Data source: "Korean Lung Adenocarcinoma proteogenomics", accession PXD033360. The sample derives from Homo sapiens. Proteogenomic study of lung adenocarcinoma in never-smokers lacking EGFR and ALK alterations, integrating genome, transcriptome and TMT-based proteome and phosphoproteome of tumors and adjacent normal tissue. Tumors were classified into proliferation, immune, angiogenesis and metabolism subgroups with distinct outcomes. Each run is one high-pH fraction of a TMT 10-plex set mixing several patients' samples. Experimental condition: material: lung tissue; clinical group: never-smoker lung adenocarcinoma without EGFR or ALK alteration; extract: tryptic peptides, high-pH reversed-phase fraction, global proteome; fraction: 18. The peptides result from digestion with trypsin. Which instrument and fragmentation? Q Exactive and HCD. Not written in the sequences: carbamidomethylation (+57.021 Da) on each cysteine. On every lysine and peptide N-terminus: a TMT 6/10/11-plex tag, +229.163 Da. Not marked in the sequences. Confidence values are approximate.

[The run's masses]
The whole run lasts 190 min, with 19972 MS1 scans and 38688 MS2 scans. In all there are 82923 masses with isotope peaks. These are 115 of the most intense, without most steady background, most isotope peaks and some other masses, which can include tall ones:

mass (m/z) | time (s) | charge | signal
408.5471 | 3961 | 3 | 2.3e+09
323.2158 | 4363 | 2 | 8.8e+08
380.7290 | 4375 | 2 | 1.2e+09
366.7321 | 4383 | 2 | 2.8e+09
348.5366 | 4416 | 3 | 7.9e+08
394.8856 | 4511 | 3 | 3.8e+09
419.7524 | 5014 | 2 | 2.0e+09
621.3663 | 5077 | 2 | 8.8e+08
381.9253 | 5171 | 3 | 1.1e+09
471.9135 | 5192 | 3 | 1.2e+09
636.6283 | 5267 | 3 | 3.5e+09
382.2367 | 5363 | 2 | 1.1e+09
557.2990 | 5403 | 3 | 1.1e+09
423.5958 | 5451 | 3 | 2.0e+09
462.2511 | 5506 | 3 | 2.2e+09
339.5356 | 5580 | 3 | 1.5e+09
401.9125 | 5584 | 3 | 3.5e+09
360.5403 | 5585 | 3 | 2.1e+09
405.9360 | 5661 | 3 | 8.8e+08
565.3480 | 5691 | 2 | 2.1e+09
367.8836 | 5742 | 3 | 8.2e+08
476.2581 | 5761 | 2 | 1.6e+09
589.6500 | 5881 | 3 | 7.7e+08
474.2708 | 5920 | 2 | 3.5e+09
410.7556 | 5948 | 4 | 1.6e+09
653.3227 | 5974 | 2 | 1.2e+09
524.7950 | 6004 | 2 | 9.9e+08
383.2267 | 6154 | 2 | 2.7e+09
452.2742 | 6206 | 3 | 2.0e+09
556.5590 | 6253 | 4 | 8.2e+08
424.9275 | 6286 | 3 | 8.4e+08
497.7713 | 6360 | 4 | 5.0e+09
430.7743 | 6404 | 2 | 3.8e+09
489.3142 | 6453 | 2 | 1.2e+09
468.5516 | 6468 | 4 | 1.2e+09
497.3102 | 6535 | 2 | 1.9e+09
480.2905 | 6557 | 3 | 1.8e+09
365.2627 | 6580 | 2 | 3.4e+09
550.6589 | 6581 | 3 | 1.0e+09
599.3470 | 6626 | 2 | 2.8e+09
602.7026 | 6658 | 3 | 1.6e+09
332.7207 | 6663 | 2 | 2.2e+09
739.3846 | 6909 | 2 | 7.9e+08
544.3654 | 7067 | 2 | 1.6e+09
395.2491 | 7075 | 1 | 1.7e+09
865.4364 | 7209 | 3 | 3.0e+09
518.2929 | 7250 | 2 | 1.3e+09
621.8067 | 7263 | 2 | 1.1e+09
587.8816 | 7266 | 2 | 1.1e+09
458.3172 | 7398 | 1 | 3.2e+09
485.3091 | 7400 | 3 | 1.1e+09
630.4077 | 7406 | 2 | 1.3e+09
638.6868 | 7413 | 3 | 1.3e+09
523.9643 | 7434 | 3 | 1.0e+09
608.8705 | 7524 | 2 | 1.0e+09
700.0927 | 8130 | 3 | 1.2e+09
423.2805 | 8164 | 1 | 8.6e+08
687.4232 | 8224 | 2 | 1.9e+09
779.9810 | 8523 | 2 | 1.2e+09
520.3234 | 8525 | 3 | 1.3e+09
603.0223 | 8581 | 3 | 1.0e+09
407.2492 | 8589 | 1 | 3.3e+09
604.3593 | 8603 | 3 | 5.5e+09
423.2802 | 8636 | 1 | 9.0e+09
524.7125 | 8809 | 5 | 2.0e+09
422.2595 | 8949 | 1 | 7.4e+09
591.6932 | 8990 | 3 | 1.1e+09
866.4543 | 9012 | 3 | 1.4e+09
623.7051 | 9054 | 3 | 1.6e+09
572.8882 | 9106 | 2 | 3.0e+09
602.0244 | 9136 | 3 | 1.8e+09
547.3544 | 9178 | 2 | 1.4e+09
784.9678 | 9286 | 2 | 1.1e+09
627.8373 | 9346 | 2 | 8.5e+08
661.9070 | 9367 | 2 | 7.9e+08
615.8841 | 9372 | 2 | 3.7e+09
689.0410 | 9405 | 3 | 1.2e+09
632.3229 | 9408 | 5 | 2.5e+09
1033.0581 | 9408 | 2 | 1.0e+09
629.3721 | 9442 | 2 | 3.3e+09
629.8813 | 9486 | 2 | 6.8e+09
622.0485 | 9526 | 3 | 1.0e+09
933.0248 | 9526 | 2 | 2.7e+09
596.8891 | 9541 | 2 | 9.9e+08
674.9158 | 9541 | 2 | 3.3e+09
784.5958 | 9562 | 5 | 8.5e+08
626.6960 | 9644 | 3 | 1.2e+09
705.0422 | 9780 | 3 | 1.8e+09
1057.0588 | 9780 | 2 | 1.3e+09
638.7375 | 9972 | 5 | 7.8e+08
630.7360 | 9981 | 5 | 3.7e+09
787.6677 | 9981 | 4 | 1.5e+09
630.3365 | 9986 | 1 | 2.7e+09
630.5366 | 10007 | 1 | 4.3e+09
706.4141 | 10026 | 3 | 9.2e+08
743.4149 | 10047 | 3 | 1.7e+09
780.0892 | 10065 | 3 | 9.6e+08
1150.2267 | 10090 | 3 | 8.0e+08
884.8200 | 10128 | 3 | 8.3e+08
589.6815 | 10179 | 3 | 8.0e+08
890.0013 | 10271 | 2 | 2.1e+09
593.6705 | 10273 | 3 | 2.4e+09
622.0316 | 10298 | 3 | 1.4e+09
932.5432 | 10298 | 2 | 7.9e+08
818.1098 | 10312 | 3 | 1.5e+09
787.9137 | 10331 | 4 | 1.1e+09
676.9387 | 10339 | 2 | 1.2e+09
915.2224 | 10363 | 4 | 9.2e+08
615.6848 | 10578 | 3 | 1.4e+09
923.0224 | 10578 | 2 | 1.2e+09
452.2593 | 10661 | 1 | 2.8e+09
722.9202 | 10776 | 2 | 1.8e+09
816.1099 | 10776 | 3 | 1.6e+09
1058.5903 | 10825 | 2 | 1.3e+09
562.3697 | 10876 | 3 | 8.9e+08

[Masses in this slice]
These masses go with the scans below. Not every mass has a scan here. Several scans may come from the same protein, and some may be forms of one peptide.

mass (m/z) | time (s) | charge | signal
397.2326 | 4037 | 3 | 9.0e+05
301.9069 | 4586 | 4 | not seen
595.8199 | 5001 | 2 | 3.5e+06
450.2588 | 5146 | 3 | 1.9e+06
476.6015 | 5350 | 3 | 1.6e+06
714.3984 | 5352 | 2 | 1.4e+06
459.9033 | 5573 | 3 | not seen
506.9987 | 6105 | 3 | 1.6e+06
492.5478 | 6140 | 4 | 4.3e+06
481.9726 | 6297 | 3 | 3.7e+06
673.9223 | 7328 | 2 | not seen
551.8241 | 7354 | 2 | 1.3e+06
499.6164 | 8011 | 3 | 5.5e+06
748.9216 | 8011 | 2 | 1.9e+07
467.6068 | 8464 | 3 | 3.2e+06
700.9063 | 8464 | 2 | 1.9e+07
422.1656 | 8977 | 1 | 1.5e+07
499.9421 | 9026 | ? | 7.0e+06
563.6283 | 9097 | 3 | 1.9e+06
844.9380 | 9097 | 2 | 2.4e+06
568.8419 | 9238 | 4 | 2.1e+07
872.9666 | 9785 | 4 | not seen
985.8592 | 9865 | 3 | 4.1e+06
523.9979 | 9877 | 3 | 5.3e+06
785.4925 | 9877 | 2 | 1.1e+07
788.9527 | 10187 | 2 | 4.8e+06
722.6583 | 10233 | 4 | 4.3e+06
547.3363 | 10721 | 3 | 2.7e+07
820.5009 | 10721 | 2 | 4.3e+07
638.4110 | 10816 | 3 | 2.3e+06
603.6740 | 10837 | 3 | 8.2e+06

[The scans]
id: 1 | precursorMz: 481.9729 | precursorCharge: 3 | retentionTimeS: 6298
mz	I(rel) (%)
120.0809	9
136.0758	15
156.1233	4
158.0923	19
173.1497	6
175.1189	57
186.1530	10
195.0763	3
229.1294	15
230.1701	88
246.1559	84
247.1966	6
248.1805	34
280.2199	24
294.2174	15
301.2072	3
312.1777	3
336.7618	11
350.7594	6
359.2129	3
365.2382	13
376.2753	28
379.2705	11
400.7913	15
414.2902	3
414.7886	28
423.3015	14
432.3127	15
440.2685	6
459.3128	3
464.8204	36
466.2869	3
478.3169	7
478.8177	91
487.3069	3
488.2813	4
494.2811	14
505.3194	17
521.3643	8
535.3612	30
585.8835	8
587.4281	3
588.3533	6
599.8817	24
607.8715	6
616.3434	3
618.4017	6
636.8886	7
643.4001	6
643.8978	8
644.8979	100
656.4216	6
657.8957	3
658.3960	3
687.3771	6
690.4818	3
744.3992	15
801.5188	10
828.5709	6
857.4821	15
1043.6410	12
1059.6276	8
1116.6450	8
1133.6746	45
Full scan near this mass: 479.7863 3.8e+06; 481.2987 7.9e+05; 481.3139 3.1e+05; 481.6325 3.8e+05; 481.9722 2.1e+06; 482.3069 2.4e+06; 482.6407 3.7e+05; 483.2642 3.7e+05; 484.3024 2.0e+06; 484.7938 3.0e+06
Peptide call: KLGAQLEAR
ID confidence: secure, 99%
Source protein: Guanylate-binding protein 2 (GBP2, P32456)
Matched peaks: {"175.1189": "y(1)+", "246.1559": "y(2)+", "488.2813": "y(4)+", "616.3434": "y(5)+", "687.3771": "y(6)+", "744.3992": "y(7)+", "857.4821": "y(8)+", "587.4281": "b(1)+", "294.2174": "b(1)++", "350.7594": "b(2)++", "379.2705": "b(3)++", "828.5709": "b(4)+", "414.7886": "b(4)++", "478.8177": "b(5)++", "535.3612": "b(6)++", "599.8817": "b(7)++", "158.0923": "y(1)-NH3+", "229.1294": "y(2)-NH3+", "230.1701": "intact tag"}

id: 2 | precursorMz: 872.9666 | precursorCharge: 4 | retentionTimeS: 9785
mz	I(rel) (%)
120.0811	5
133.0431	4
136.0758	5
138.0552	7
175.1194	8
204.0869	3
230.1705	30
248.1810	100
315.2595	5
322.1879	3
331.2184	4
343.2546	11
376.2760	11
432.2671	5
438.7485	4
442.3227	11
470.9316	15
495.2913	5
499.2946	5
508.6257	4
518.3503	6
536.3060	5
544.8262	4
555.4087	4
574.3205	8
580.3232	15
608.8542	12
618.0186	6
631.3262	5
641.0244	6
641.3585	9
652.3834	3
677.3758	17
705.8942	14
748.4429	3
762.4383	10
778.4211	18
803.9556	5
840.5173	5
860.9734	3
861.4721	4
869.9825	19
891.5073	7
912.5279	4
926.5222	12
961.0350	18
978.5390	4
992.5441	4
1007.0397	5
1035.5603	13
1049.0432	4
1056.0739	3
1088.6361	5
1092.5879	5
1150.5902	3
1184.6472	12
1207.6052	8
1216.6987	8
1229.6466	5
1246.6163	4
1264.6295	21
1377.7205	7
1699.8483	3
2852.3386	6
Peptide call: RAAAYNLVQHGITNLCVIGGDGSLTGANIFR selected as M+1
ID confidence: secure, 99%
Source protein: ATP-dependent 6-phosphofructokinase, liver type (PFKL, P17858)
Matched peaks: {"175.1194": "y(1)+", "322.1879": "y(2)+", "677.3758": "y(6)+", "778.4211": "y(7)+", "891.5073": "y(8)+", "978.5390": "y(9)+", "1035.5603": "y(10)+", "1150.5902": "y(11)+", "1207.6052": "y(12)+", "1264.6295": "y(13)+", "1377.7205": "y(14)+", "438.7485": "b(6)++", "495.2913": "b(7)++", "1088.6361": "b(8)+", "544.8262": "b(8)++", "1216.6987": "b(9)+", "608.8542": "b(9)++", "705.8942": "b(11)++", "470.9316": "b(11)+++", "508.6257": "b(12)+++", "869.9825": "b(14)++", "580.3232": "b(14)+++", "926.5222": "b(15)++", "618.0186": "b(15)+++", "1056.0739": "b(17)++", "1246.6163": "y(13)-H2O+", "536.3060": "b(8)-NH3++", "803.9556": "b(13)-H2O++", "860.9734": "b(14)-H2O++", "861.4721": "b(14)-NH3++", "120.0811": "immonium F", "133.0431": "immonium C(cam)", "136.0758": "immonium Y", "230.1705": "intact tag"}

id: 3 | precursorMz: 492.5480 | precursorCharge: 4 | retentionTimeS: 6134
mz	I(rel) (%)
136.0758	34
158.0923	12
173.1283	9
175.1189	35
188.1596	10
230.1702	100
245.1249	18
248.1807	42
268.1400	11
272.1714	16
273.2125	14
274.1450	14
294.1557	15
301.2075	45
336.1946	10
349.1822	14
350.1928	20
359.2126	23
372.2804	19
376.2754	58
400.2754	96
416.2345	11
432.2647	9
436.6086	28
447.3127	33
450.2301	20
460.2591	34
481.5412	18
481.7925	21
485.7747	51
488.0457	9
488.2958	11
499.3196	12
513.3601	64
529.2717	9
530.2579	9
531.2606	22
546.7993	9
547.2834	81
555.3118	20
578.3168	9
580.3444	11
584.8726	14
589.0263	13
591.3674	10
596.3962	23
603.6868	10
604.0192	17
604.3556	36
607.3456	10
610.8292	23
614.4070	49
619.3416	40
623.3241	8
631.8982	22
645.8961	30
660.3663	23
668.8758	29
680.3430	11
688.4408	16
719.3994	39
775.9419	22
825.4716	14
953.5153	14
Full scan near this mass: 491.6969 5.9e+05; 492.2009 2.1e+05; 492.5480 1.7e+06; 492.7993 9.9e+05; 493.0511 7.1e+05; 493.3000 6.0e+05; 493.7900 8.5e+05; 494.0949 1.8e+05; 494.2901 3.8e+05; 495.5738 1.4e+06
Peptide call: AVITVQRPGRIPTSSR
ID confidence: secure, 99%
Source protein: Laminin subunit beta-1 (LAMB1, P07942)
Matched peaks: {"175.1189": "y(1)+", "349.1822": "y(3)+", "450.2301": "y(4)+", "547.2834": "y(5)+", "274.1450": "y(5)++", "660.3663": "y(6)+", "485.7747": "y(9)++", "301.2075": "b(1)+", "400.2754": "b(2)+", "513.3601": "b(3)+", "614.4070": "b(4)+", "499.3196": "b(7)++", "436.6086": "b(10)+++", "158.0923": "y(1)-NH3+", "245.1249": "y(2)-NH3+", "529.2717": "y(5)-H2O+", "530.2579": "y(5)-NH3+", "953.5153": "y(9)-NH3+", "555.3118": "y(10)-NH3++", "619.3416": "y(11)-NH3++", "668.8758": "y(12)-NH3++", "719.3994": "y(13)-NH3++", "775.9419": "y(14)-NH3++", "825.4716": "y(15)-NH3++", "596.3962": "b(4)-H2O+", "645.8961": "b(10)-NH3++", "273.2125": "a(1)+", "372.2804": "a(2)+", "488.0457": "precursor-H2O++++", "488.2958": "precursor-NH3++++", "230.1702": "intact tag"}

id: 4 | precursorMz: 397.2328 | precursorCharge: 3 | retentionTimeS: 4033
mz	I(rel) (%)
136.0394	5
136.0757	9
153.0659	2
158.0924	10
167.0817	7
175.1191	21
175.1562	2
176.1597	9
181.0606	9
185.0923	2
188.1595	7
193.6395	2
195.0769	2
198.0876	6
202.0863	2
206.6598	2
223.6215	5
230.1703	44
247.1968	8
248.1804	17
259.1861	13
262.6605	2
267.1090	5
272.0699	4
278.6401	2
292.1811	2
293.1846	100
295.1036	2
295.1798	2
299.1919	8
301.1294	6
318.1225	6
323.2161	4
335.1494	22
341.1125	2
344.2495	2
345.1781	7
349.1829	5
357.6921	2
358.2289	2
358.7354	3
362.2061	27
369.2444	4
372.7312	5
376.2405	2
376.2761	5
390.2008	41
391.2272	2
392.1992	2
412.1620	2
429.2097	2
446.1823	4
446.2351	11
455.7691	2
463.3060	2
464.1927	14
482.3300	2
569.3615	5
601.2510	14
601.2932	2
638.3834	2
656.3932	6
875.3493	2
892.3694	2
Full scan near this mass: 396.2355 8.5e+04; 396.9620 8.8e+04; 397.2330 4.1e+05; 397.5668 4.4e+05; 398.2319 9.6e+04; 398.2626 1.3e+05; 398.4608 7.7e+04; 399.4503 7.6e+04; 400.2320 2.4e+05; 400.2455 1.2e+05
Peptide call: RLSSAPSSR
ID confidence: probable, 90%
Source protein: Zinc finger matrin-type protein 5 (ZMAT5, Q9UDW3)
Matched peaks: {"175.1191": "y(1)+", "349.1829": "y(3)+", "446.2351": "y(4)+", "223.6215": "y(4)++", "193.6395": "b(1)++", "372.7312": "b(5)++", "158.0924": "y(1)-NH3+", "429.2097": "y(4)-NH3+", "482.3300": "b(2)-NH3+", "569.3615": "b(3)-NH3+", "656.3932": "b(4)-NH3+", "455.7691": "b(7)-H2O++", "391.2272": "precursor-H2O+++", "230.1703": "intact tag"}

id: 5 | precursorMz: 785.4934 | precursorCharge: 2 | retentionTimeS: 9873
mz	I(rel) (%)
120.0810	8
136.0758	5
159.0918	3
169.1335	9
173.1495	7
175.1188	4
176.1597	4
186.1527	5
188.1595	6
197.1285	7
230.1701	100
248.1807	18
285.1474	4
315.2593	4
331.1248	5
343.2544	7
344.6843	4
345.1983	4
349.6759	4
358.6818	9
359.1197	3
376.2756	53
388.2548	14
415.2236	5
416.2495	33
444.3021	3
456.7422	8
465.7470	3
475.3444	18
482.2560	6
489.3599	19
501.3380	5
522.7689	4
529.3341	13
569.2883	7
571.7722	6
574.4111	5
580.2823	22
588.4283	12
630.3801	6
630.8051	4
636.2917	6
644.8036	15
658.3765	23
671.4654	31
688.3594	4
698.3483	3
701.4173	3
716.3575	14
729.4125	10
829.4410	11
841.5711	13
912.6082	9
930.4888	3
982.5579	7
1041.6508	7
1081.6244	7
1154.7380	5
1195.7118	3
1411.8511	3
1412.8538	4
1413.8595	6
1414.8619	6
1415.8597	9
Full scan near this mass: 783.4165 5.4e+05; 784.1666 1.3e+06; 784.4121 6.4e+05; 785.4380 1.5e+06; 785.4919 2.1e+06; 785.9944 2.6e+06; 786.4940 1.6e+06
Peptide call: WIEAGPVVLK
ID confidence: secure, 99%
Source protein: Inactive tyrosine-protein kinase 7 (PTK7, Q13308)
Matched peaks: {"376.2756": "y(1)+", "489.3599": "y(2)+", "588.4283": "y(3)+", "841.5711": "y(6)+", "912.6082": "y(7)+", "1041.6508": "y(8)+", "1154.7380": "y(9)+", "416.2495": "b(1)+", "529.3341": "b(2)+", "658.3765": "b(3)+", "729.4125": "b(4)+", "982.5579": "b(7)+", "1081.6244": "b(8)+", "388.2548": "a(1)+", "501.3380": "a(2)+", "630.3801": "a(3)+", "701.4173": "a(4)+", "159.0918": "immonium W", "230.1701": "intact tag"}

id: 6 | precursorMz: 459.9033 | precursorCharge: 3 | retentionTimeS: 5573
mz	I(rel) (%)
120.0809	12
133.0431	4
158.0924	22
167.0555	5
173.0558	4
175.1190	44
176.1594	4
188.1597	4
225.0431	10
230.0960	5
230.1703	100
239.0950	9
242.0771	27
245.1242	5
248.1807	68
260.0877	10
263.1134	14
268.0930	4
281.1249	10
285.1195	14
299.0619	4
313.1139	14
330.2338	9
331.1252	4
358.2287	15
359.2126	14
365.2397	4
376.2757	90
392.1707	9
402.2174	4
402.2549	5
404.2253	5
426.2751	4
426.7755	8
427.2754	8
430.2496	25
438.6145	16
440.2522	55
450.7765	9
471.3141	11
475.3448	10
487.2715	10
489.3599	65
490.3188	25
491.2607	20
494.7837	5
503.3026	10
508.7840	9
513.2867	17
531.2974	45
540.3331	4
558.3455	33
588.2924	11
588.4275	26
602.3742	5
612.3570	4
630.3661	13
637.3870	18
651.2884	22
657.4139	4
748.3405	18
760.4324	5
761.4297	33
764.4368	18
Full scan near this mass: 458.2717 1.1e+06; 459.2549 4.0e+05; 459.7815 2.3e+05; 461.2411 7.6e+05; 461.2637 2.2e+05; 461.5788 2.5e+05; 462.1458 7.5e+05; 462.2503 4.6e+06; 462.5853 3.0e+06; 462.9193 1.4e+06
Peptide call: EATVPCSATGR
ID confidence: secure, 99%
Source protein: Inactive tyrosine-protein kinase 7 (PTK7, Q13308)
Matched peaks: {"175.1190": "y(1)+", "404.2253": "y(4)+", "491.2607": "y(5)+", "651.2884": "y(6)+", "748.3405": "y(7)+", "359.2126": "b(1)+", "430.2496": "b(2)+", "531.2974": "b(3)+", "630.3661": "b(4)+", "158.0924": "y(1)-NH3+", "513.2867": "b(3)-H2O+", "612.3570": "b(4)-H2O+", "402.2549": "a(2)+", "503.3026": "a(3)+", "602.3742": "a(4)+", "133.0431": "immonium C(cam)", "230.1703": "intact tag"}

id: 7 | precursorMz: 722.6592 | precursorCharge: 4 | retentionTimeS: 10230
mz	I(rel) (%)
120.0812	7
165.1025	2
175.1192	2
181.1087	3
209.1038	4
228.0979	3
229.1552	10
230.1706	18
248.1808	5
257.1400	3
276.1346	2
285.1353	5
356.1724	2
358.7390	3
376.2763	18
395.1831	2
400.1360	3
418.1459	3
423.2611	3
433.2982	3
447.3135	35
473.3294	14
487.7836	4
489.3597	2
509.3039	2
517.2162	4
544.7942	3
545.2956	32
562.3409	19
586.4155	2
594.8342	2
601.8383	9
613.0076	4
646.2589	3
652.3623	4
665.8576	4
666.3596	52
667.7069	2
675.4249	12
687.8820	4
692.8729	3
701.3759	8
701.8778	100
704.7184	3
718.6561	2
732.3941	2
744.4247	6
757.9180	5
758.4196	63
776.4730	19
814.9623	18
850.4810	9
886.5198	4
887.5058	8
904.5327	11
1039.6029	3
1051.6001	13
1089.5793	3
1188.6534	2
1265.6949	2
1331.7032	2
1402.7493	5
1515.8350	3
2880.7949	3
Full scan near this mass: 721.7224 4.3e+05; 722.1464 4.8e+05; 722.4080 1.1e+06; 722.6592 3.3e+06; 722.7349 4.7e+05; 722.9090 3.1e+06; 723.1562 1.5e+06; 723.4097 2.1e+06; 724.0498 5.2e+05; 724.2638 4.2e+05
Peptide call: KEEEDLEALIAHFQTLDAK
ID confidence: secure, 99%
Source protein: Kelch domain-containing protein 4 (KLHDC4, Q8TBB5)
Matched peaks: {"376.2763": "y(1)+", "447.3135": "y(2)+", "562.3409": "y(3)+", "675.4249": "y(4)+", "776.4730": "y(5)+", "904.5327": "y(6)+", "1051.6001": "y(7)+", "1188.6534": "y(8)+", "594.8342": "y(8)++", "358.7390": "b(2)++", "423.2611": "b(3)++", "487.7836": "b(4)++", "1089.5793": "b(5)+", "545.2956": "b(5)++", "601.8383": "b(6)++", "1331.7032": "b(7)+", "666.3596": "b(7)++", "1402.7493": "b(8)+", "701.8778": "b(8)++", "1515.8350": "b(9)+", "758.4196": "b(9)++", "814.9623": "b(10)++", "850.4810": "b(11)++", "613.0076": "b(12)+++", "704.7184": "b(14)+++", "886.5198": "y(6)-H2O+", "887.5058": "y(6)-NH3+", "692.8729": "b(8)-H2O++", "181.1087": "int AH-CO", "209.1038": "int AH", "257.1400": "int HF-CO", "276.1346": "int FQ", "285.1353": "int HF", "356.1724": "int AHF", "120.0812": "immonium F", "230.1706": "intact tag"}

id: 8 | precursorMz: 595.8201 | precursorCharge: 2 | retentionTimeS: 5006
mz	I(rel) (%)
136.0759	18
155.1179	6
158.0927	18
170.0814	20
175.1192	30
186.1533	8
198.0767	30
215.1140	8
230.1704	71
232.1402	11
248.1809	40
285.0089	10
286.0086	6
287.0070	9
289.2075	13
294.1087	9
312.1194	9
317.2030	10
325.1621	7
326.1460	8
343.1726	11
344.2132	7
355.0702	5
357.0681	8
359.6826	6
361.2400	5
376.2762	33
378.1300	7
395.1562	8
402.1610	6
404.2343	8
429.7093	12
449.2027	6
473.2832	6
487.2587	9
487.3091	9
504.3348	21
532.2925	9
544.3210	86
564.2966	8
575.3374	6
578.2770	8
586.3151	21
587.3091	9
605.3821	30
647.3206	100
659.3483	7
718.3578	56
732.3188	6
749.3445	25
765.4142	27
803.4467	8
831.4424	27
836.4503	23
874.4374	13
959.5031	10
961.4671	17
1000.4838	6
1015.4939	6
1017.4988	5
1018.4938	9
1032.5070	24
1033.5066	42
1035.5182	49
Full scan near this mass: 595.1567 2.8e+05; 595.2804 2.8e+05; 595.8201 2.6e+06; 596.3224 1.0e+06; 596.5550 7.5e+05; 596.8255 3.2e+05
Peptide call: SSQDALQGR
ID confidence: secure, 99%
Source protein: Inactive tyrosine-protein kinase 7 (PTK7, Q13308)
Matched peaks: {"175.1192": "y(1)+", "232.1402": "y(2)+", "473.2832": "y(4)+", "544.3210": "y(5)+", "659.3483": "y(6)+", "874.4374": "y(8)+", "317.2030": "b(1)+", "404.2343": "b(2)+", "532.2925": "b(3)+", "647.3206": "b(4)+", "718.3578": "b(5)+", "831.4424": "b(6)+", "959.5031": "b(7)+", "158.0927": "y(1)-NH3+", "215.1140": "y(2)-NH3+", "343.1726": "y(3)-NH3+", "289.2075": "a(1)+", "803.4467": "a(6)+", "587.3091": "precursor-NH3++", "402.1610": "int SQDA", "230.1704": "intact tag"}

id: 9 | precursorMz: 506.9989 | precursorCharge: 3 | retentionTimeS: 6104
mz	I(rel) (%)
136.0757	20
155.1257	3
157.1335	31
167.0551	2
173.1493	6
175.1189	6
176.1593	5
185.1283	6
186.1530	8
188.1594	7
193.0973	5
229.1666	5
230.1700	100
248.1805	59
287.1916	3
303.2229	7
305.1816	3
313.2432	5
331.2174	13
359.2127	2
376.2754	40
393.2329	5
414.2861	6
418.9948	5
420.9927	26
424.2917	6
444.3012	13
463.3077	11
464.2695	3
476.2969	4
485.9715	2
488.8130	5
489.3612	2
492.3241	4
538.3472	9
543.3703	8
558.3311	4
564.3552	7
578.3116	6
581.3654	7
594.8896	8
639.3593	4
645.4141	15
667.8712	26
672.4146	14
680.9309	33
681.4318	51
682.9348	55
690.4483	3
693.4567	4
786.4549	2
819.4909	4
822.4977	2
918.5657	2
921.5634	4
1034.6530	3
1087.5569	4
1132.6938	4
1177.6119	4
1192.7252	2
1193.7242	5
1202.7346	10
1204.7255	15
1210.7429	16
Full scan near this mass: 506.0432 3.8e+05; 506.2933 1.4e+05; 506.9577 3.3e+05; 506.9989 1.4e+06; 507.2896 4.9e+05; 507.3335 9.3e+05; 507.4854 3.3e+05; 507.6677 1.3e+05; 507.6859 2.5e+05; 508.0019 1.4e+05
Peptide call: TVLEKNK
ID confidence: outside chance, 25%
Alternative assignments: TLVEKNK [outside chance, 5%]
Source protein: Condensin-2 complex subunit D3 (NCAPD3, P42695), if the peptide is right
Matched peaks for the first candidate: {"376.2754": "y(1)+", "424.2917": "y(3)++", "488.8130": "y(4)++", "594.8896": "y(6)++", "331.2174": "b(1)+", "543.3703": "b(3)+", "672.4146": "b(4)+", "303.2229": "a(1)+", "230.1700": "intact tag"}

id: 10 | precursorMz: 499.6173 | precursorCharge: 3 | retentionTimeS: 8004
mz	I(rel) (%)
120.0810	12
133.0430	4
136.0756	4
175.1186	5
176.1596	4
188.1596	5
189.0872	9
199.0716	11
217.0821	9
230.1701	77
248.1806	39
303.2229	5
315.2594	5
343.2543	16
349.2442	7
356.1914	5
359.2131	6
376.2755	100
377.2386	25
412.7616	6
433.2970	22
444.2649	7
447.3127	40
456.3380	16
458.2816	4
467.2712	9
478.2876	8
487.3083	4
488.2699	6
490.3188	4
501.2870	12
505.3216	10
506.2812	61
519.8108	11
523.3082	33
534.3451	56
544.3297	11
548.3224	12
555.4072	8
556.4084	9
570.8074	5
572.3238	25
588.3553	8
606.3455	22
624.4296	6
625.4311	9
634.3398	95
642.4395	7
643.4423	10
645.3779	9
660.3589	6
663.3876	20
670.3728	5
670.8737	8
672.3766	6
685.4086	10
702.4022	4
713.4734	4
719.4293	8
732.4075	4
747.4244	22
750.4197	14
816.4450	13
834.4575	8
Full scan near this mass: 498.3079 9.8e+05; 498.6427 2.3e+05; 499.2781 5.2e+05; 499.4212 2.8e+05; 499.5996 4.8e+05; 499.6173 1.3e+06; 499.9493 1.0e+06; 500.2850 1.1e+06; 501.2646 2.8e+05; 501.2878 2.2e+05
Peptide call: FEQLSESAK
ID confidence: secure, 99%
Source protein: Sorting nexin-5 (SNX5, Q9Y5X3)
Matched peaks: {"376.2755": "y(1)+", "447.3127": "y(2)+", "534.3451": "y(3)+", "663.3876": "y(4)+", "750.4197": "y(5)+", "377.2386": "b(1)+", "506.2812": "b(2)+", "634.3398": "b(3)+", "747.4244": "b(4)+", "834.4575": "b(5)+", "645.3779": "y(4)-H2O+", "732.4075": "y(5)-H2O+", "488.2699": "b(2)-H2O+", "816.4450": "b(5)-H2O+", "349.2442": "a(1)+", "478.2876": "a(2)+", "606.3455": "a(3)+", "719.4293": "a(4)+", "189.0872": "int SE-CO", "199.0716": "int SE-H2O", "217.0821": "int SE", "120.0810": "immonium F", "230.1701": "intact tag"}

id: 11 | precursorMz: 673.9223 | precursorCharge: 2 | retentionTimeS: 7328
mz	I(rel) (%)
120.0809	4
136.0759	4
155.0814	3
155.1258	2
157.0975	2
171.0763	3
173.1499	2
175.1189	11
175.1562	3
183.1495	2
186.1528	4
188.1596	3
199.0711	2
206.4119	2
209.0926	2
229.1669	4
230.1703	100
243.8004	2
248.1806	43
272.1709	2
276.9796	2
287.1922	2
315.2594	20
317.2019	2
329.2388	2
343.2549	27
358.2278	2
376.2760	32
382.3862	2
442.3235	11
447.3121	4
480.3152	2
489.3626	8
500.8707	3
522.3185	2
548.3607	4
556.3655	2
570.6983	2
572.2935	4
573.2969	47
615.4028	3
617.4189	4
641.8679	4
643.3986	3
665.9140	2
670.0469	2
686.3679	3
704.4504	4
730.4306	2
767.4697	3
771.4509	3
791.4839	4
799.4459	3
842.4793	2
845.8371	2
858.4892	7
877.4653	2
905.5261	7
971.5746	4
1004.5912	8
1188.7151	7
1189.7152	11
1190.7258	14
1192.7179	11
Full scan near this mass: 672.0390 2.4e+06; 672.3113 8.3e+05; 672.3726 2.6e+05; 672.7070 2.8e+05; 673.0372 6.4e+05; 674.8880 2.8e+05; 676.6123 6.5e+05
Peptide call: IVNSSQLK
ID confidence: secure, 99%
Source protein: Protein-lysine N-methyltransferase SMYD4 (SMYD4, Q8IYR2)
Matched peaks: {"376.2760": "y(1)+", "489.3626": "y(2)+", "617.4189": "y(3)+", "704.4504": "y(4)+", "791.4839": "y(5)+", "905.5261": "y(6)+", "1004.5912": "y(7)+", "343.2549": "b(1)+", "442.3235": "b(2)+", "556.3655": "b(3)+", "643.3986": "b(4)+", "730.4306": "b(5)+", "858.4892": "b(6)+", "971.5746": "b(7)+", "315.2594": "a(1)+", "615.4028": "a(4)+", "230.1703": "intact tag"}

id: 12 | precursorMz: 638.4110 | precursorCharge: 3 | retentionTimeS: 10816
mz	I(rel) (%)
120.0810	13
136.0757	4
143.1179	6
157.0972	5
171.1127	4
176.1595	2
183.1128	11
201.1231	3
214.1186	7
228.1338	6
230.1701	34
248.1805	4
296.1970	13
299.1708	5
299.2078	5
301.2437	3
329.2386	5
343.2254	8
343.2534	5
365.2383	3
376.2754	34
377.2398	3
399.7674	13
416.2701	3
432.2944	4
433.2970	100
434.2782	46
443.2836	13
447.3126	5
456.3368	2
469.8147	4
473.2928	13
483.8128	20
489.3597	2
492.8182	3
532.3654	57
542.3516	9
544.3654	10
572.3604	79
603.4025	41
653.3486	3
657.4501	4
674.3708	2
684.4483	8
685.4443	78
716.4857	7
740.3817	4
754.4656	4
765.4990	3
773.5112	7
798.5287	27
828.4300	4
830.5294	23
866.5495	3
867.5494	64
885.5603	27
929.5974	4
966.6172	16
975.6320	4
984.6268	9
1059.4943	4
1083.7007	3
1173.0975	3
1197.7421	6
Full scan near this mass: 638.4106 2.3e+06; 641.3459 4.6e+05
Peptide call: VSGVILSVVGGLAVGK
ID confidence: secure, 99%
Source protein: H(+)/Cl(-) exchange transporter 7 (CLCN7, P51798)
Matched peaks: {"376.2754": "y(1)+", "433.2970": "y(2)+", "532.3654": "y(3)+", "603.4025": "y(4)+", "716.4857": "y(5)+", "773.5112": "y(6)+", "830.5294": "y(7)+", "929.5974": "y(8)+", "329.2386": "b(1)+", "416.2701": "b(2)+", "473.2928": "b(3)+", "572.3604": "b(4)+", "685.4443": "b(5)+", "798.5287": "b(6)+", "885.5603": "b(7)+", "984.6268": "b(8)+", "1083.7007": "b(9)+", "1197.7421": "b(11)+", "867.5494": "b(7)-H2O+", "966.6172": "b(8)-H2O+", "301.2437": "a(1)+", "544.3654": "a(4)+", "657.4501": "a(5)+", "143.1179": "int GL-CO", "157.0972": "int GV", "171.1127": "int GL", "183.1128": "int LS-H2O", "201.1231": "int LS", "214.1186": "int VGG", "228.1338": "int GGL", "299.1708": "int GGLA", "230.1701": "intact tag"}

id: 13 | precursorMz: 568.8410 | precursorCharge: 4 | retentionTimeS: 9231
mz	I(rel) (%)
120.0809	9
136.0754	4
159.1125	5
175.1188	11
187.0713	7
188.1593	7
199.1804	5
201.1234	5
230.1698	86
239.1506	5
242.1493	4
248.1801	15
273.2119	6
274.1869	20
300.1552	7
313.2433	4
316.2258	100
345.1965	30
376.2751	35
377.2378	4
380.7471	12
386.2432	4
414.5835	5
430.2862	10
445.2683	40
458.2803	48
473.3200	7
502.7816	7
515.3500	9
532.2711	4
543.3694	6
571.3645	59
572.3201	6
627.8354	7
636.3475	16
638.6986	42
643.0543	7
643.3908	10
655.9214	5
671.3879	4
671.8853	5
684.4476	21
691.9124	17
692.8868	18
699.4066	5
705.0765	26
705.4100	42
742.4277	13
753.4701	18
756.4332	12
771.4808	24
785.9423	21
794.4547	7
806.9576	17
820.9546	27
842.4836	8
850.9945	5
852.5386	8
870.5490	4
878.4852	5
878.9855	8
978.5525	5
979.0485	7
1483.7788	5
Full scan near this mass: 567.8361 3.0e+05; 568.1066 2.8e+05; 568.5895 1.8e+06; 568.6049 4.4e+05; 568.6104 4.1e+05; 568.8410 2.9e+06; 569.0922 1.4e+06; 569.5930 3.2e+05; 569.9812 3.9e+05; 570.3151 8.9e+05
Peptide call: DLILSVLQRDEEVRK selected as M+1
ID confidence: secure, 99%
Source protein: Synaptotagmin-like protein 4 (SYTL4, Q96C24)
Matched peaks: {"376.2751": "y(1)+", "316.2258": "y(3)++", "380.7471": "y(4)++", "445.2683": "y(5)++", "502.7816": "y(6)++", "794.4547": "y(11)++", "850.9945": "y(12)++", "643.0543": "y(14)+++", "345.1965": "b(1)+", "458.2803": "b(2)+", "571.3645": "b(3)+", "684.4476": "b(4)+", "771.4808": "b(5)+", "870.5490": "b(6)+", "691.9124": "b(10)++", "756.4332": "b(11)++", "820.9546": "b(12)++", "515.3500": "y(2)-NH3+", "572.3201": "y(7)-NH3++", "636.3475": "y(8)-NH3++", "692.8868": "y(9)-NH3++", "742.4277": "y(10)-NH3++", "785.9423": "y(11)-NH3++", "842.4836": "y(12)-NH3++", "753.4701": "b(5)-H2O+", "852.5386": "b(6)-H2O+", "430.2862": "a(2)+", "543.3694": "a(3)+", "201.1234": "int LS", "242.1493": "int LQ", "230.1698": "intact tag", "643.3908": "y(14)+++ isotope"}

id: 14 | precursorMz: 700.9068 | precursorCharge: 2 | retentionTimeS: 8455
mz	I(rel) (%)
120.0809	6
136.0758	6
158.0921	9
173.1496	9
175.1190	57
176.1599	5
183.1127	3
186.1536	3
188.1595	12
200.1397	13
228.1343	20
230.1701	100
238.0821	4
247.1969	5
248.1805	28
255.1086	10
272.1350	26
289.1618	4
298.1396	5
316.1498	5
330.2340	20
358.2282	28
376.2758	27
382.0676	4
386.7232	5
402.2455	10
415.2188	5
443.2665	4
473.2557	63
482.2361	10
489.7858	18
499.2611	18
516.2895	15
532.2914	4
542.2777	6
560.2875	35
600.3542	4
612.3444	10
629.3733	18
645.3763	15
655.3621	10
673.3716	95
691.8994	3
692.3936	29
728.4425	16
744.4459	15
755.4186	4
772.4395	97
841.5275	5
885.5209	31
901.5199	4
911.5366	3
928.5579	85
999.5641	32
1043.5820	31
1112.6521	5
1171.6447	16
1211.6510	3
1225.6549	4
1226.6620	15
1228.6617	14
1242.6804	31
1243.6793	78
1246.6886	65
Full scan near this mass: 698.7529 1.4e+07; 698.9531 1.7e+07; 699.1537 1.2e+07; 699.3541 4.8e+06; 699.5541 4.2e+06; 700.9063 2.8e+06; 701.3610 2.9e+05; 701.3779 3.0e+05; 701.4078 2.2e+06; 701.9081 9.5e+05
Peptide call: QDSLVINLNR
ID confidence: secure, 99%
Source protein: FACT complex subunit SPT16 (SUPT16H, Q9Y5B9)
Matched peaks: {"175.1190": "y(1)+", "289.1618": "y(2)+", "402.2455": "y(3)+", "516.2895": "y(4)+", "629.3733": "y(5)+", "728.4425": "y(6)+", "841.5275": "y(7)+", "928.5579": "y(8)+", "1043.5820": "y(9)+", "358.2282": "b(1)+", "473.2557": "b(2)+", "560.2875": "b(3)+", "673.3716": "b(4)+", "772.4395": "b(5)+", "885.5209": "b(6)+", "999.5641": "b(7)+", "1112.6521": "b(8)+", "158.0921": "y(1)-NH3+", "272.1350": "y(2)-NH3+", "499.2611": "y(4)-NH3+", "612.3444": "y(5)-NH3+", "911.5366": "y(8)-NH3+", "542.2777": "b(3)-H2O+", "655.3621": "b(4)-H2O+", "755.4186": "b(5)-NH3+", "330.2340": "a(1)+", "532.2914": "a(3)+", "645.3763": "a(4)+", "744.4459": "a(5)+", "691.8994": "precursor-H2O++", "692.3936": "precursor-NH3++", "200.1397": "int IN-CO", "228.1343": "int IN", "298.1396": "int DSL-H2O", "316.1498": "int DSL", "415.2188": "int DSLV", "230.1701": "intact tag"}

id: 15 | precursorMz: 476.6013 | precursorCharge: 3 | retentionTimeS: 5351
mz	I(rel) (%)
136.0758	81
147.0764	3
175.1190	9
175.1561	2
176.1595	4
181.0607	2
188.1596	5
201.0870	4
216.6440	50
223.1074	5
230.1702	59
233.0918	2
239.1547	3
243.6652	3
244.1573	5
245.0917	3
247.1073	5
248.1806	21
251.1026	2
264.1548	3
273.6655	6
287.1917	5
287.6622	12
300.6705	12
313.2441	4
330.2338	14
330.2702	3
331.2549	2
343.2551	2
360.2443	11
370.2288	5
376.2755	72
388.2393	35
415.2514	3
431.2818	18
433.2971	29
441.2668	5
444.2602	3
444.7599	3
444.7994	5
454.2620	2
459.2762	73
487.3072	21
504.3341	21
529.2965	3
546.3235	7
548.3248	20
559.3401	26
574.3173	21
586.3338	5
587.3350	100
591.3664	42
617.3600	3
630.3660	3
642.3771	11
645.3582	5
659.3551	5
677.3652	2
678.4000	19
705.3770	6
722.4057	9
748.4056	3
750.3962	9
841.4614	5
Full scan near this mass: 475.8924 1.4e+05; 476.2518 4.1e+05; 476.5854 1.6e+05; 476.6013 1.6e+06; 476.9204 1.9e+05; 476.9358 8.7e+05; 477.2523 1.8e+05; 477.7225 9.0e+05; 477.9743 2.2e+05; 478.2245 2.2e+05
Peptide call: GTAQYSSQK
ID confidence: secure, 99%
Source protein: Plakophilin-2 (PKP2, Q99959)
Matched peaks: {"376.2755": "y(1)+", "504.3341": "y(2)+", "591.3664": "y(3)+", "678.4000": "y(4)+", "841.4614": "y(5)+", "287.1917": "b(1)+", "388.2393": "b(2)+", "459.2762": "b(3)+", "587.3350": "b(4)+", "750.3962": "b(5)+", "487.3072": "y(2)-NH3+", "244.1573": "y(2)-NH3++", "370.2288": "b(2)-H2O+", "441.2668": "b(3)-H2O+", "360.2443": "a(2)+", "431.2818": "a(3)+", "559.3401": "a(4)+", "722.4057": "a(5)+", "223.1074": "int YS-CO", "233.0918": "int YS-H2O", "251.1026": "int YS", "136.0758": "immonium Y", "230.1702": "intact tag"}

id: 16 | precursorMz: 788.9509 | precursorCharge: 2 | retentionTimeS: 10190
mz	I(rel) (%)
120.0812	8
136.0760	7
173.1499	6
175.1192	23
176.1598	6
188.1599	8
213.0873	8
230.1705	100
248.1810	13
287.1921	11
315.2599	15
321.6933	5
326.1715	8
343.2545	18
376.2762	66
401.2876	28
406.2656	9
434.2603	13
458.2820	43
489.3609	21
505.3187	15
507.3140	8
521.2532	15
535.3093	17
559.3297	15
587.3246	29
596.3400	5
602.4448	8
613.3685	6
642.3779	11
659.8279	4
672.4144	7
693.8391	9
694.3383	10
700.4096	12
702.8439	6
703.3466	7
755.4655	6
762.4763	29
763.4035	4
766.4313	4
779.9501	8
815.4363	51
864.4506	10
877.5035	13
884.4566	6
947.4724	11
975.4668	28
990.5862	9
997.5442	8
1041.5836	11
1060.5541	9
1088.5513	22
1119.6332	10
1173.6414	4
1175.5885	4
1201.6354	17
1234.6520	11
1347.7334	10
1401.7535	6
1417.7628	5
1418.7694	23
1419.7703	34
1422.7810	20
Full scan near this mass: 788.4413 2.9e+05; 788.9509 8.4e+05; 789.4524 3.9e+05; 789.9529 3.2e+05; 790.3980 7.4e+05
Peptide call: LDELDCLIK
ID confidence: secure, 99%
Source protein: Pantothenate kinase 2, mitochondrial (PANK2, Q9BZ23)
Matched peaks: {"376.2762": "y(1)+", "489.3609": "y(2)+", "602.4448": "y(3)+", "762.4763": "y(4)+", "877.5035": "y(5)+", "990.5862": "y(6)+", "1119.6332": "y(7)+", "1234.6520": "y(8)+", "343.2545": "b(1)+", "458.2820": "b(2)+", "587.3246": "b(3)+", "700.4096": "b(4)+", "815.4363": "b(5)+", "975.4668": "b(6)+", "1088.5513": "b(7)+", "1201.6354": "b(8)+", "315.2599": "a(1)+", "559.3297": "a(3)+", "672.4144": "a(4)+", "947.4724": "a(6)+", "1060.5541": "a(7)+", "1173.6414": "a(8)+", "779.9501": "precursor-H2O++", "230.1705": "intact tag"}

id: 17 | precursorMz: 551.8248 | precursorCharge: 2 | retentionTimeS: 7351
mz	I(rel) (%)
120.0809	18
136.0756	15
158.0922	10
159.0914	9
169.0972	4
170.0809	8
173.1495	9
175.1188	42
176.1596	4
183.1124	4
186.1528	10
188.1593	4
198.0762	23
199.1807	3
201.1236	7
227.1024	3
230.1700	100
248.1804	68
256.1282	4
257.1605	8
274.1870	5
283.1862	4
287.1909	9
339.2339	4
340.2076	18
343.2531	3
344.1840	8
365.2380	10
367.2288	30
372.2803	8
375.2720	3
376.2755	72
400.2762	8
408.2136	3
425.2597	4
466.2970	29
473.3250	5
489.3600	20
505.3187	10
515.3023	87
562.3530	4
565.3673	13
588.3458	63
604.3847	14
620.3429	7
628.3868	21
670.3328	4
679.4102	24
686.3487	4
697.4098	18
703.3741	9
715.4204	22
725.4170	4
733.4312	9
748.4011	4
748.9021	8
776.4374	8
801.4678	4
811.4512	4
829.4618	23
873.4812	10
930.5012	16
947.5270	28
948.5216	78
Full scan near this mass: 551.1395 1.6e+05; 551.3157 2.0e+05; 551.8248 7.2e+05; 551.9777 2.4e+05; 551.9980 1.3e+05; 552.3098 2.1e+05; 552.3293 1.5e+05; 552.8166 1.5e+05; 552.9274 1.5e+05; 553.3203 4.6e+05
Peptide call: GLDISNVR
ID confidence: secure, 99%
Source protein: ATP-dependent RNA helicase DDX3Y (DDX3Y, O15523)
Matched peaks: {"175.1188": "y(1)+", "274.1870": "y(2)+", "588.3458": "y(5)+", "703.3741": "y(6)+", "287.1909": "b(1)+", "400.2762": "b(2)+", "515.3023": "b(3)+", "628.3868": "b(4)+", "715.4204": "b(5)+", "829.4618": "b(6)+", "158.0922": "y(1)-NH3+", "257.1605": "y(2)-NH3+", "686.3487": "y(6)-NH3+", "697.4098": "b(5)-H2O+", "811.4512": "b(6)-H2O+", "372.2803": "a(2)+", "801.4678": "a(6)+", "230.1700": "intact tag"}

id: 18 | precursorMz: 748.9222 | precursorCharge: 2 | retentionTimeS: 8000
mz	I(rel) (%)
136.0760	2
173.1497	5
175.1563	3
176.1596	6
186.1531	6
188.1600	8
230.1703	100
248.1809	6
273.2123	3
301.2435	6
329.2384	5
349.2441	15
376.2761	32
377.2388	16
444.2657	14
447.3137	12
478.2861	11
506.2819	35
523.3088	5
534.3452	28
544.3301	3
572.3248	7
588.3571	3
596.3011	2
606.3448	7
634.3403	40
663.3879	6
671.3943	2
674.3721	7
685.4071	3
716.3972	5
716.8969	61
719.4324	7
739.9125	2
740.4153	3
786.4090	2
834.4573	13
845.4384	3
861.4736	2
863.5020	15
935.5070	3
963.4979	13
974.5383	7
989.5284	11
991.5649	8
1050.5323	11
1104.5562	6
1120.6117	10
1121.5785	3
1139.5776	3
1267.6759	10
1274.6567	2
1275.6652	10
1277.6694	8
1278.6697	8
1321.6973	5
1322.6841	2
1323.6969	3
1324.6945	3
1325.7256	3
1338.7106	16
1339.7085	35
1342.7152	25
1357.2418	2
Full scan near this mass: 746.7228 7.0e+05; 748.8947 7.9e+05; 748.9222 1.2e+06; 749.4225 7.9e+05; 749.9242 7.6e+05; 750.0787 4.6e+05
The same neutral mass as scan 10, at another charge and at about the same time. Recurring here: scan 10's b(1)+, b(2)+, b(3)+, b(5)+, y(1)+, y(2)+, y(3)+ and y(4)+.
Peptide call: FEQLSESAK
ID confidence: secure, 99%
Source protein: Sorting nexin-5 (SNX5, Q9Y5X3)
Matched peaks: {"376.2761": "y(1)+", "447.3137": "y(2)+", "534.3452": "y(3)+", "663.3879": "y(4)+", "863.5020": "y(6)+", "991.5649": "y(7)+", "1120.6117": "y(8)+", "377.2388": "b(1)+", "506.2819": "b(2)+", "634.3403": "b(3)+", "834.4573": "b(5)+", "963.4979": "b(6)+", "1050.5323": "b(7)+", "1121.5785": "b(8)+", "974.5383": "y(7)-NH3+", "349.2441": "a(1)+", "478.2861": "a(2)+", "606.3448": "a(3)+", "935.5070": "a(6)+", "739.9125": "precursor-H2O++", "740.4153": "precursor-NH3++", "230.1703": "intact tag"}

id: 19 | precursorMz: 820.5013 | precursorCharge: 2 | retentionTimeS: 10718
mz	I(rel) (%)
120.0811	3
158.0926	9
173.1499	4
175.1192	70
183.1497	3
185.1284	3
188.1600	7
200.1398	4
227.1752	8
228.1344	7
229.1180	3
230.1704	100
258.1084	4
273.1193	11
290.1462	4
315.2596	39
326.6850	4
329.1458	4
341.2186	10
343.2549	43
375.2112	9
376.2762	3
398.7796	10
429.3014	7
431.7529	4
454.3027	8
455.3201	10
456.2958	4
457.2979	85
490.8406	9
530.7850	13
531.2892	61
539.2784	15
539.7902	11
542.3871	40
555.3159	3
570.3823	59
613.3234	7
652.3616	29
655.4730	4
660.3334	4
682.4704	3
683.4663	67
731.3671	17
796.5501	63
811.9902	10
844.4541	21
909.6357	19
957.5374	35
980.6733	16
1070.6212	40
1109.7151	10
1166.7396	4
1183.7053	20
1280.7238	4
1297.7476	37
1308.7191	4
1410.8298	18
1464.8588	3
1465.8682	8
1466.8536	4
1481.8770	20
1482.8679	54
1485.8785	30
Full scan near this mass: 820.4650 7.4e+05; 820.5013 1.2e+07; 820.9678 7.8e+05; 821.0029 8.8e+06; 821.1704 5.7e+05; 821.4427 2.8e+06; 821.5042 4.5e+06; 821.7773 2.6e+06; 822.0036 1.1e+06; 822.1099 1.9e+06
Peptide call: LNIIIIAEGAIDR
ID confidence: secure, 99%
Source protein: ATP-dependent 6-phosphofructokinase, liver type (PFKL, P17858)
Matched peaks: {"175.1192": "y(1)+", "290.1462": "y(2)+", "531.2892": "y(5)+", "660.3334": "y(6)+", "731.3671": "y(7)+", "844.4541": "y(8)+", "957.5374": "y(9)+", "1070.6212": "y(10)+", "1183.7053": "y(11)+", "1297.7476": "y(12)+", "343.2549": "b(1)+", "457.2979": "b(2)+", "570.3823": "b(3)+", "683.4663": "b(4)+", "796.5501": "b(5)+", "909.6357": "b(6)+", "980.6733": "b(7)+", "1109.7151": "b(8)+", "1166.7396": "b(9)+", "158.0926": "y(1)-NH3+", "273.1193": "y(2)-NH3+", "1280.7238": "y(12)-NH3+", "315.2596": "a(1)+", "429.3014": "a(2)+", "542.3871": "a(3)+", "655.4730": "a(4)+", "811.9902": "precursor-NH3++", "185.1284": "int IA", "200.1398": "int NI-CO", "227.1752": "int II", "228.1344": "int NI", "229.1180": "int ID", "258.1084": "int AEG", "329.1458": "int AEGA", "341.2186": "int NII", "454.3027": "int NIII", "230.1704": "intact tag"}

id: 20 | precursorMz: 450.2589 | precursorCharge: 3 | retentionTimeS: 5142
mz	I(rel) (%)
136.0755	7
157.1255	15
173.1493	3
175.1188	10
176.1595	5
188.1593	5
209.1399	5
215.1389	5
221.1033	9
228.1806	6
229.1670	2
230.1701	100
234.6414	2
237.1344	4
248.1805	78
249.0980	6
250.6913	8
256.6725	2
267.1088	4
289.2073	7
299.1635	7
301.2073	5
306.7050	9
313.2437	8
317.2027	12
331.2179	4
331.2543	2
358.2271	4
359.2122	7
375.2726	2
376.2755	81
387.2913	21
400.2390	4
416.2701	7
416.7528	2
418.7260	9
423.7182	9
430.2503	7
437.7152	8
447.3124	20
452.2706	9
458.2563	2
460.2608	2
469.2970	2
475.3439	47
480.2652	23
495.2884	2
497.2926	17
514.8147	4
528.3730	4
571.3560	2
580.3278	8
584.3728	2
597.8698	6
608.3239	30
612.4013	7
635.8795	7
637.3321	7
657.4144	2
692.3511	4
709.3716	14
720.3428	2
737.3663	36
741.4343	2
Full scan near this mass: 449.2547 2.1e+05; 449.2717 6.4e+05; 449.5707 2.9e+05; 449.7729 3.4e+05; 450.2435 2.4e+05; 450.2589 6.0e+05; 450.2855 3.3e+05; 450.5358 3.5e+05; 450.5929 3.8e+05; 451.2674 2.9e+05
Peptide call: SYQEHVK
ID confidence: secure, 98%
Source protein: Guanylate-binding protein 2 (GBP2, P32456) (or a close relative)
Matched peaks: {"376.2755": "y(1)+", "475.3439": "y(2)+", "612.4013": "y(3)+", "306.7050": "y(3)++", "317.2027": "b(1)+", "480.2652": "b(2)+", "608.3239": "b(3)+", "737.3663": "b(4)+", "437.7152": "b(5)++", "720.3428": "b(4)-NH3+", "289.2073": "a(1)+", "452.2706": "a(2)+", "580.3278": "a(3)+", "709.3716": "a(4)+", "136.0755": "immonium Y", "230.1701": "intact tag"}

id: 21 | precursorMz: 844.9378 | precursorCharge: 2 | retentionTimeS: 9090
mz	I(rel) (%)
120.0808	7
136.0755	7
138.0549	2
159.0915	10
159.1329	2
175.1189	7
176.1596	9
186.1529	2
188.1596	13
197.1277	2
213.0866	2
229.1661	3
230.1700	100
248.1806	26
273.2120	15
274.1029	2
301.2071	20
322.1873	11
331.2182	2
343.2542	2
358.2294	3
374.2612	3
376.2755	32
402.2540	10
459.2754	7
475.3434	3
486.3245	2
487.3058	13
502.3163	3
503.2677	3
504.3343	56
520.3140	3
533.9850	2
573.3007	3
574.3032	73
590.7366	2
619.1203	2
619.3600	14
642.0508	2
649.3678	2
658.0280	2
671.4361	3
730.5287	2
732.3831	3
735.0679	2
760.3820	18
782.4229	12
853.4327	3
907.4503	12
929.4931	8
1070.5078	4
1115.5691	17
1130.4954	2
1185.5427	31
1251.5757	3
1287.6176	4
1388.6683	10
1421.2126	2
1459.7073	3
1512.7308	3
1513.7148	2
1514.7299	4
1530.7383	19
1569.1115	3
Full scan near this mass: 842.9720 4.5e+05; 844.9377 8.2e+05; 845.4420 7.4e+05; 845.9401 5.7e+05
Peptide call: ATGDWFYDQK
ID confidence: secure, 99%
Source protein: Synaptotagmin-like protein 4 (SYTL4, Q96C24)
Matched peaks: {"376.2755": "y(1)+", "504.3343": "y(2)+", "619.3600": "y(3)+", "782.4229": "y(4)+", "929.4931": "y(5)+", "1115.5691": "y(6)+", "1287.6176": "y(8)+", "1388.6683": "y(9)+", "301.2071": "b(1)+", "402.2540": "b(2)+", "459.2754": "b(3)+", "574.3032": "b(4)+", "760.3820": "b(5)+", "907.4503": "b(6)+", "1070.5078": "b(7)+", "1185.5427": "b(8)+", "486.3245": "y(2)-H2O+", "487.3058": "y(2)-NH3+", "273.2120": "a(1)+", "374.2612": "a(2)+", "732.3831": "a(5)+", "274.1029": "int TGD", "120.0808": "immonium F", "136.0755": "immonium Y", "159.0915": "immonium W", "230.1700": "intact tag"}

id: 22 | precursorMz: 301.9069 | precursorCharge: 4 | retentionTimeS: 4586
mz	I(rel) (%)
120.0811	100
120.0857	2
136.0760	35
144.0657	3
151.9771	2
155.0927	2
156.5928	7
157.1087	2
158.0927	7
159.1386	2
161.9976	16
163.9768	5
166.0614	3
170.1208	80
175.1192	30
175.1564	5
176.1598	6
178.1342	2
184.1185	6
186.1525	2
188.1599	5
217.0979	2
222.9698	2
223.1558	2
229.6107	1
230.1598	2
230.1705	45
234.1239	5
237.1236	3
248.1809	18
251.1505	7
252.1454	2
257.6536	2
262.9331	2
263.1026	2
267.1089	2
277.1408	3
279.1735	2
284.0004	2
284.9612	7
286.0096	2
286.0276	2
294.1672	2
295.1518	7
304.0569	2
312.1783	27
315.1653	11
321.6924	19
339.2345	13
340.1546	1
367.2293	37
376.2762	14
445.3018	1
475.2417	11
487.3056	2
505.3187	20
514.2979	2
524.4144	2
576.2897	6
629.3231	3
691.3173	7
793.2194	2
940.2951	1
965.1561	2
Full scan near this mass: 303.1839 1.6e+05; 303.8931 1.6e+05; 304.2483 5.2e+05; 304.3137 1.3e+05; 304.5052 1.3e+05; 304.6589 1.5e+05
Peptide call: HFDTYHR
ID confidence: secure, 99%
Source protein: Plakophilin-2 (PKP2, Q99959)
Matched peaks: {"175.1192": "y(1)+", "312.1783": "y(2)+", "156.5928": "y(2)++", "475.2417": "y(3)+", "576.2897": "y(4)+", "691.3173": "y(5)+", "367.2293": "b(1)+", "184.1185": "b(1)++", "514.2979": "b(2)+", "257.6536": "b(2)++", "629.3231": "b(3)+", "315.1653": "b(3)++", "157.1087": "y(1)-H2O+", "158.0927": "y(1)-NH3+", "294.1672": "y(2)-H2O+", "295.1518": "y(2)-NH3+", "229.6107": "y(3)-NH3++", "339.2345": "a(1)+", "263.1026": "int FD", "120.0811": "immonium F", "136.0760": "immonium Y", "230.1705": "intact tag"}

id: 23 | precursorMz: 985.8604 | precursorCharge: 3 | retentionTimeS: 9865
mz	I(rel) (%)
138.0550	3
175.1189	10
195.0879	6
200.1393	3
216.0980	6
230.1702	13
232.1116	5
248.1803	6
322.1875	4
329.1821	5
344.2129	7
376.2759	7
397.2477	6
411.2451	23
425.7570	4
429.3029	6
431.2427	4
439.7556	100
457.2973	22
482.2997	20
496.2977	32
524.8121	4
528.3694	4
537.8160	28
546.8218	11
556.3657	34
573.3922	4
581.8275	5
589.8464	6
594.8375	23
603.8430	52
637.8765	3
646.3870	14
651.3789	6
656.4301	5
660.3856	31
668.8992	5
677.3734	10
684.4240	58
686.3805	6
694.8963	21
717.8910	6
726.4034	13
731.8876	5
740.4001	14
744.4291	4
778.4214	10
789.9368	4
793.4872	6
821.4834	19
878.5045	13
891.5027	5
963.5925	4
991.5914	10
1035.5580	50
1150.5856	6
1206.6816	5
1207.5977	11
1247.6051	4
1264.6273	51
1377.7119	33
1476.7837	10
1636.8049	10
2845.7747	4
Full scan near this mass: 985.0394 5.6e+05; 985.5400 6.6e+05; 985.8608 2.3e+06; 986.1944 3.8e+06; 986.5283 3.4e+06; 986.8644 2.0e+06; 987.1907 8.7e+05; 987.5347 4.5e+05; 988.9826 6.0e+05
Peptide call: NLVQHGITNLCVIGGDGSLTGANIFR
ID confidence: secure, 99%
Source protein: ATP-dependent 6-phosphofructokinase, liver type (PFKL, P17858)
Matched peaks: {"175.1189": "y(1)+", "322.1875": "y(2)+", "677.3734": "y(6)+", "778.4214": "y(7)+", "891.5027": "y(8)+", "1035.5580": "y(10)+", "1150.5856": "y(11)+", "1207.5977": "y(12)+", "1264.6273": "y(13)+", "1377.7119": "y(14)+", "1476.7837": "y(15)+", "1636.8049": "y(16)+", "344.2129": "b(1)+", "457.2973": "b(2)+", "556.3657": "b(3)+", "684.4240": "b(4)+", "821.4834": "b(5)+", "411.2451": "b(5)++", "878.5045": "b(6)+", "439.7556": "b(6)++", "991.5914": "b(7)+", "496.2977": "b(7)++", "546.8218": "b(8)++", "1206.6816": "b(9)+", "603.8430": "b(9)++", "660.3856": "b(10)++", "740.4001": "b(11)++", "789.9368": "b(12)++", "1247.6051": "y(13)-NH3+", "431.2427": "b(6)-NH3++", "537.8160": "b(8)-H2O++", "594.8375": "b(9)-H2O++", "651.3789": "b(10)-H2O++", "731.8876": "b(11)-NH3++", "429.3029": "a(2)+", "528.3694": "a(3)+", "656.4301": "a(4)+", "793.4872": "a(5)+", "963.5925": "a(7)+", "195.0879": "int HG", "216.0980": "int TN", "329.1821": "int ITN", "230.1702": "intact tag"}

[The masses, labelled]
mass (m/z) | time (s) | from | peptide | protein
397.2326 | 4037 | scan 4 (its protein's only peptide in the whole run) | RLSSAPSSR | ZMAT5 (rests on one peptide)
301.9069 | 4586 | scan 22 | HFDTYHR | PKP2
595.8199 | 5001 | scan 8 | SSQDALQGR | PTK7
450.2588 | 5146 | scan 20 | SYQEHVK | GBP2 (or a close relative)
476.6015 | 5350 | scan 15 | GTAQYSSQK | PKP2
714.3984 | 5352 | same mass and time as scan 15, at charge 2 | GTAQYSSQK | PKP2
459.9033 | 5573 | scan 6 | EATVPCSATGR | PTK7
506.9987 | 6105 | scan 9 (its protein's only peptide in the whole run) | TVLEKNK (only a guess) | NCAPD3, if the peptide is right (rests on one peptide)
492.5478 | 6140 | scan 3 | AVITVQRPGRIPTSSR | LAMB1
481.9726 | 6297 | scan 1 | KLGAQLEAR | GBP2
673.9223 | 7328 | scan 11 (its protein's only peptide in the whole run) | IVNSSQLK | SMYD4 (rests on one peptide)
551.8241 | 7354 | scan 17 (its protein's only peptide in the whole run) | GLDISNVR | DDX3Y (rests on one peptide)
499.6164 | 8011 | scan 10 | FEQLSESAK | SNX5
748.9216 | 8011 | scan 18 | FEQLSESAK | SNX5
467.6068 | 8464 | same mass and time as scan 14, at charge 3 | QDSLVINLNR | SUPT16H
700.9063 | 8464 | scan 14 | QDSLVINLNR | SUPT16H
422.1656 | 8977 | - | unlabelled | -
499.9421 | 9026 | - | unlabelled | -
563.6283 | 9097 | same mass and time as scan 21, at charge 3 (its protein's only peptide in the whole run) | ATGDWFYDQK | SYTL4 (rests on one peptide)
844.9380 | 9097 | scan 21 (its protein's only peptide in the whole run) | ATGDWFYDQK | SYTL4 (rests on one peptide)
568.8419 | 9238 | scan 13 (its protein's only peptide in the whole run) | DLILSVLQRDEEVRK selected as M+1 | SYTL4 (rests on one peptide)
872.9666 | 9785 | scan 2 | RAAAYNLVQHGITNLCVIGGDGSLTGANIFR selected as M+1 | PFKL
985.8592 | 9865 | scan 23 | NLVQHGITNLCVIGGDGSLTGANIFR | PFKL
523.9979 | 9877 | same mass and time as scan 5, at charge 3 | WIEAGPVVLK | PTK7
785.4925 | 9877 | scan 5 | WIEAGPVVLK | PTK7
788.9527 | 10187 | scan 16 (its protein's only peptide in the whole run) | LDELDCLIK | PANK2 (rests on one peptide)
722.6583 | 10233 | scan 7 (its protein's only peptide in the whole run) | KEEEDLEALIAHFQTLDAK | KLHDC4 (rests on one peptide)
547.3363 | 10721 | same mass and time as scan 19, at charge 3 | LNIIIIAEGAIDR | PFKL
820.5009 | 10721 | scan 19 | LNIIIIAEGAIDR | PFKL
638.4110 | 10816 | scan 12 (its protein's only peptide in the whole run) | VSGVILSVVGGLAVGK | CLCN7 (rests on one peptide)
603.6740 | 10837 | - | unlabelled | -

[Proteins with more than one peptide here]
- Scans 1 and 20: 2 peptides of Guanylate-binding protein 2 (GBP2, P32456). These scans cover residues 381-389 and 521-527 of its 591 residues. 1 of the peptides could also come from a close relative.
- Scans 2, 19 and 23: 3 peptides of ATP-dependent 6-phosphofructokinase, liver type (PFKL, P17858). These scans cover residues 99-129 and 257-269 of its 780 residues.
- Scans 5, 6 and 8: 3 peptides of Inactive tyrosine-protein kinase 7 (PTK7, Q13308). These scans cover residues 39-47, 123-132 and 519-529 of its 1070 residues.
- Scans 13 and 21: 2 peptides of Synaptotagmin-like protein 4 (SYTL4, Q96C24). These scans cover residues 16-30 and 114-123 of its 671 residues.
- Scans 15 and 22: 2 peptides of Plakophilin-2 (PKP2, Q99959). These scans cover residues 126-134 and 213-219 of its 881 residues.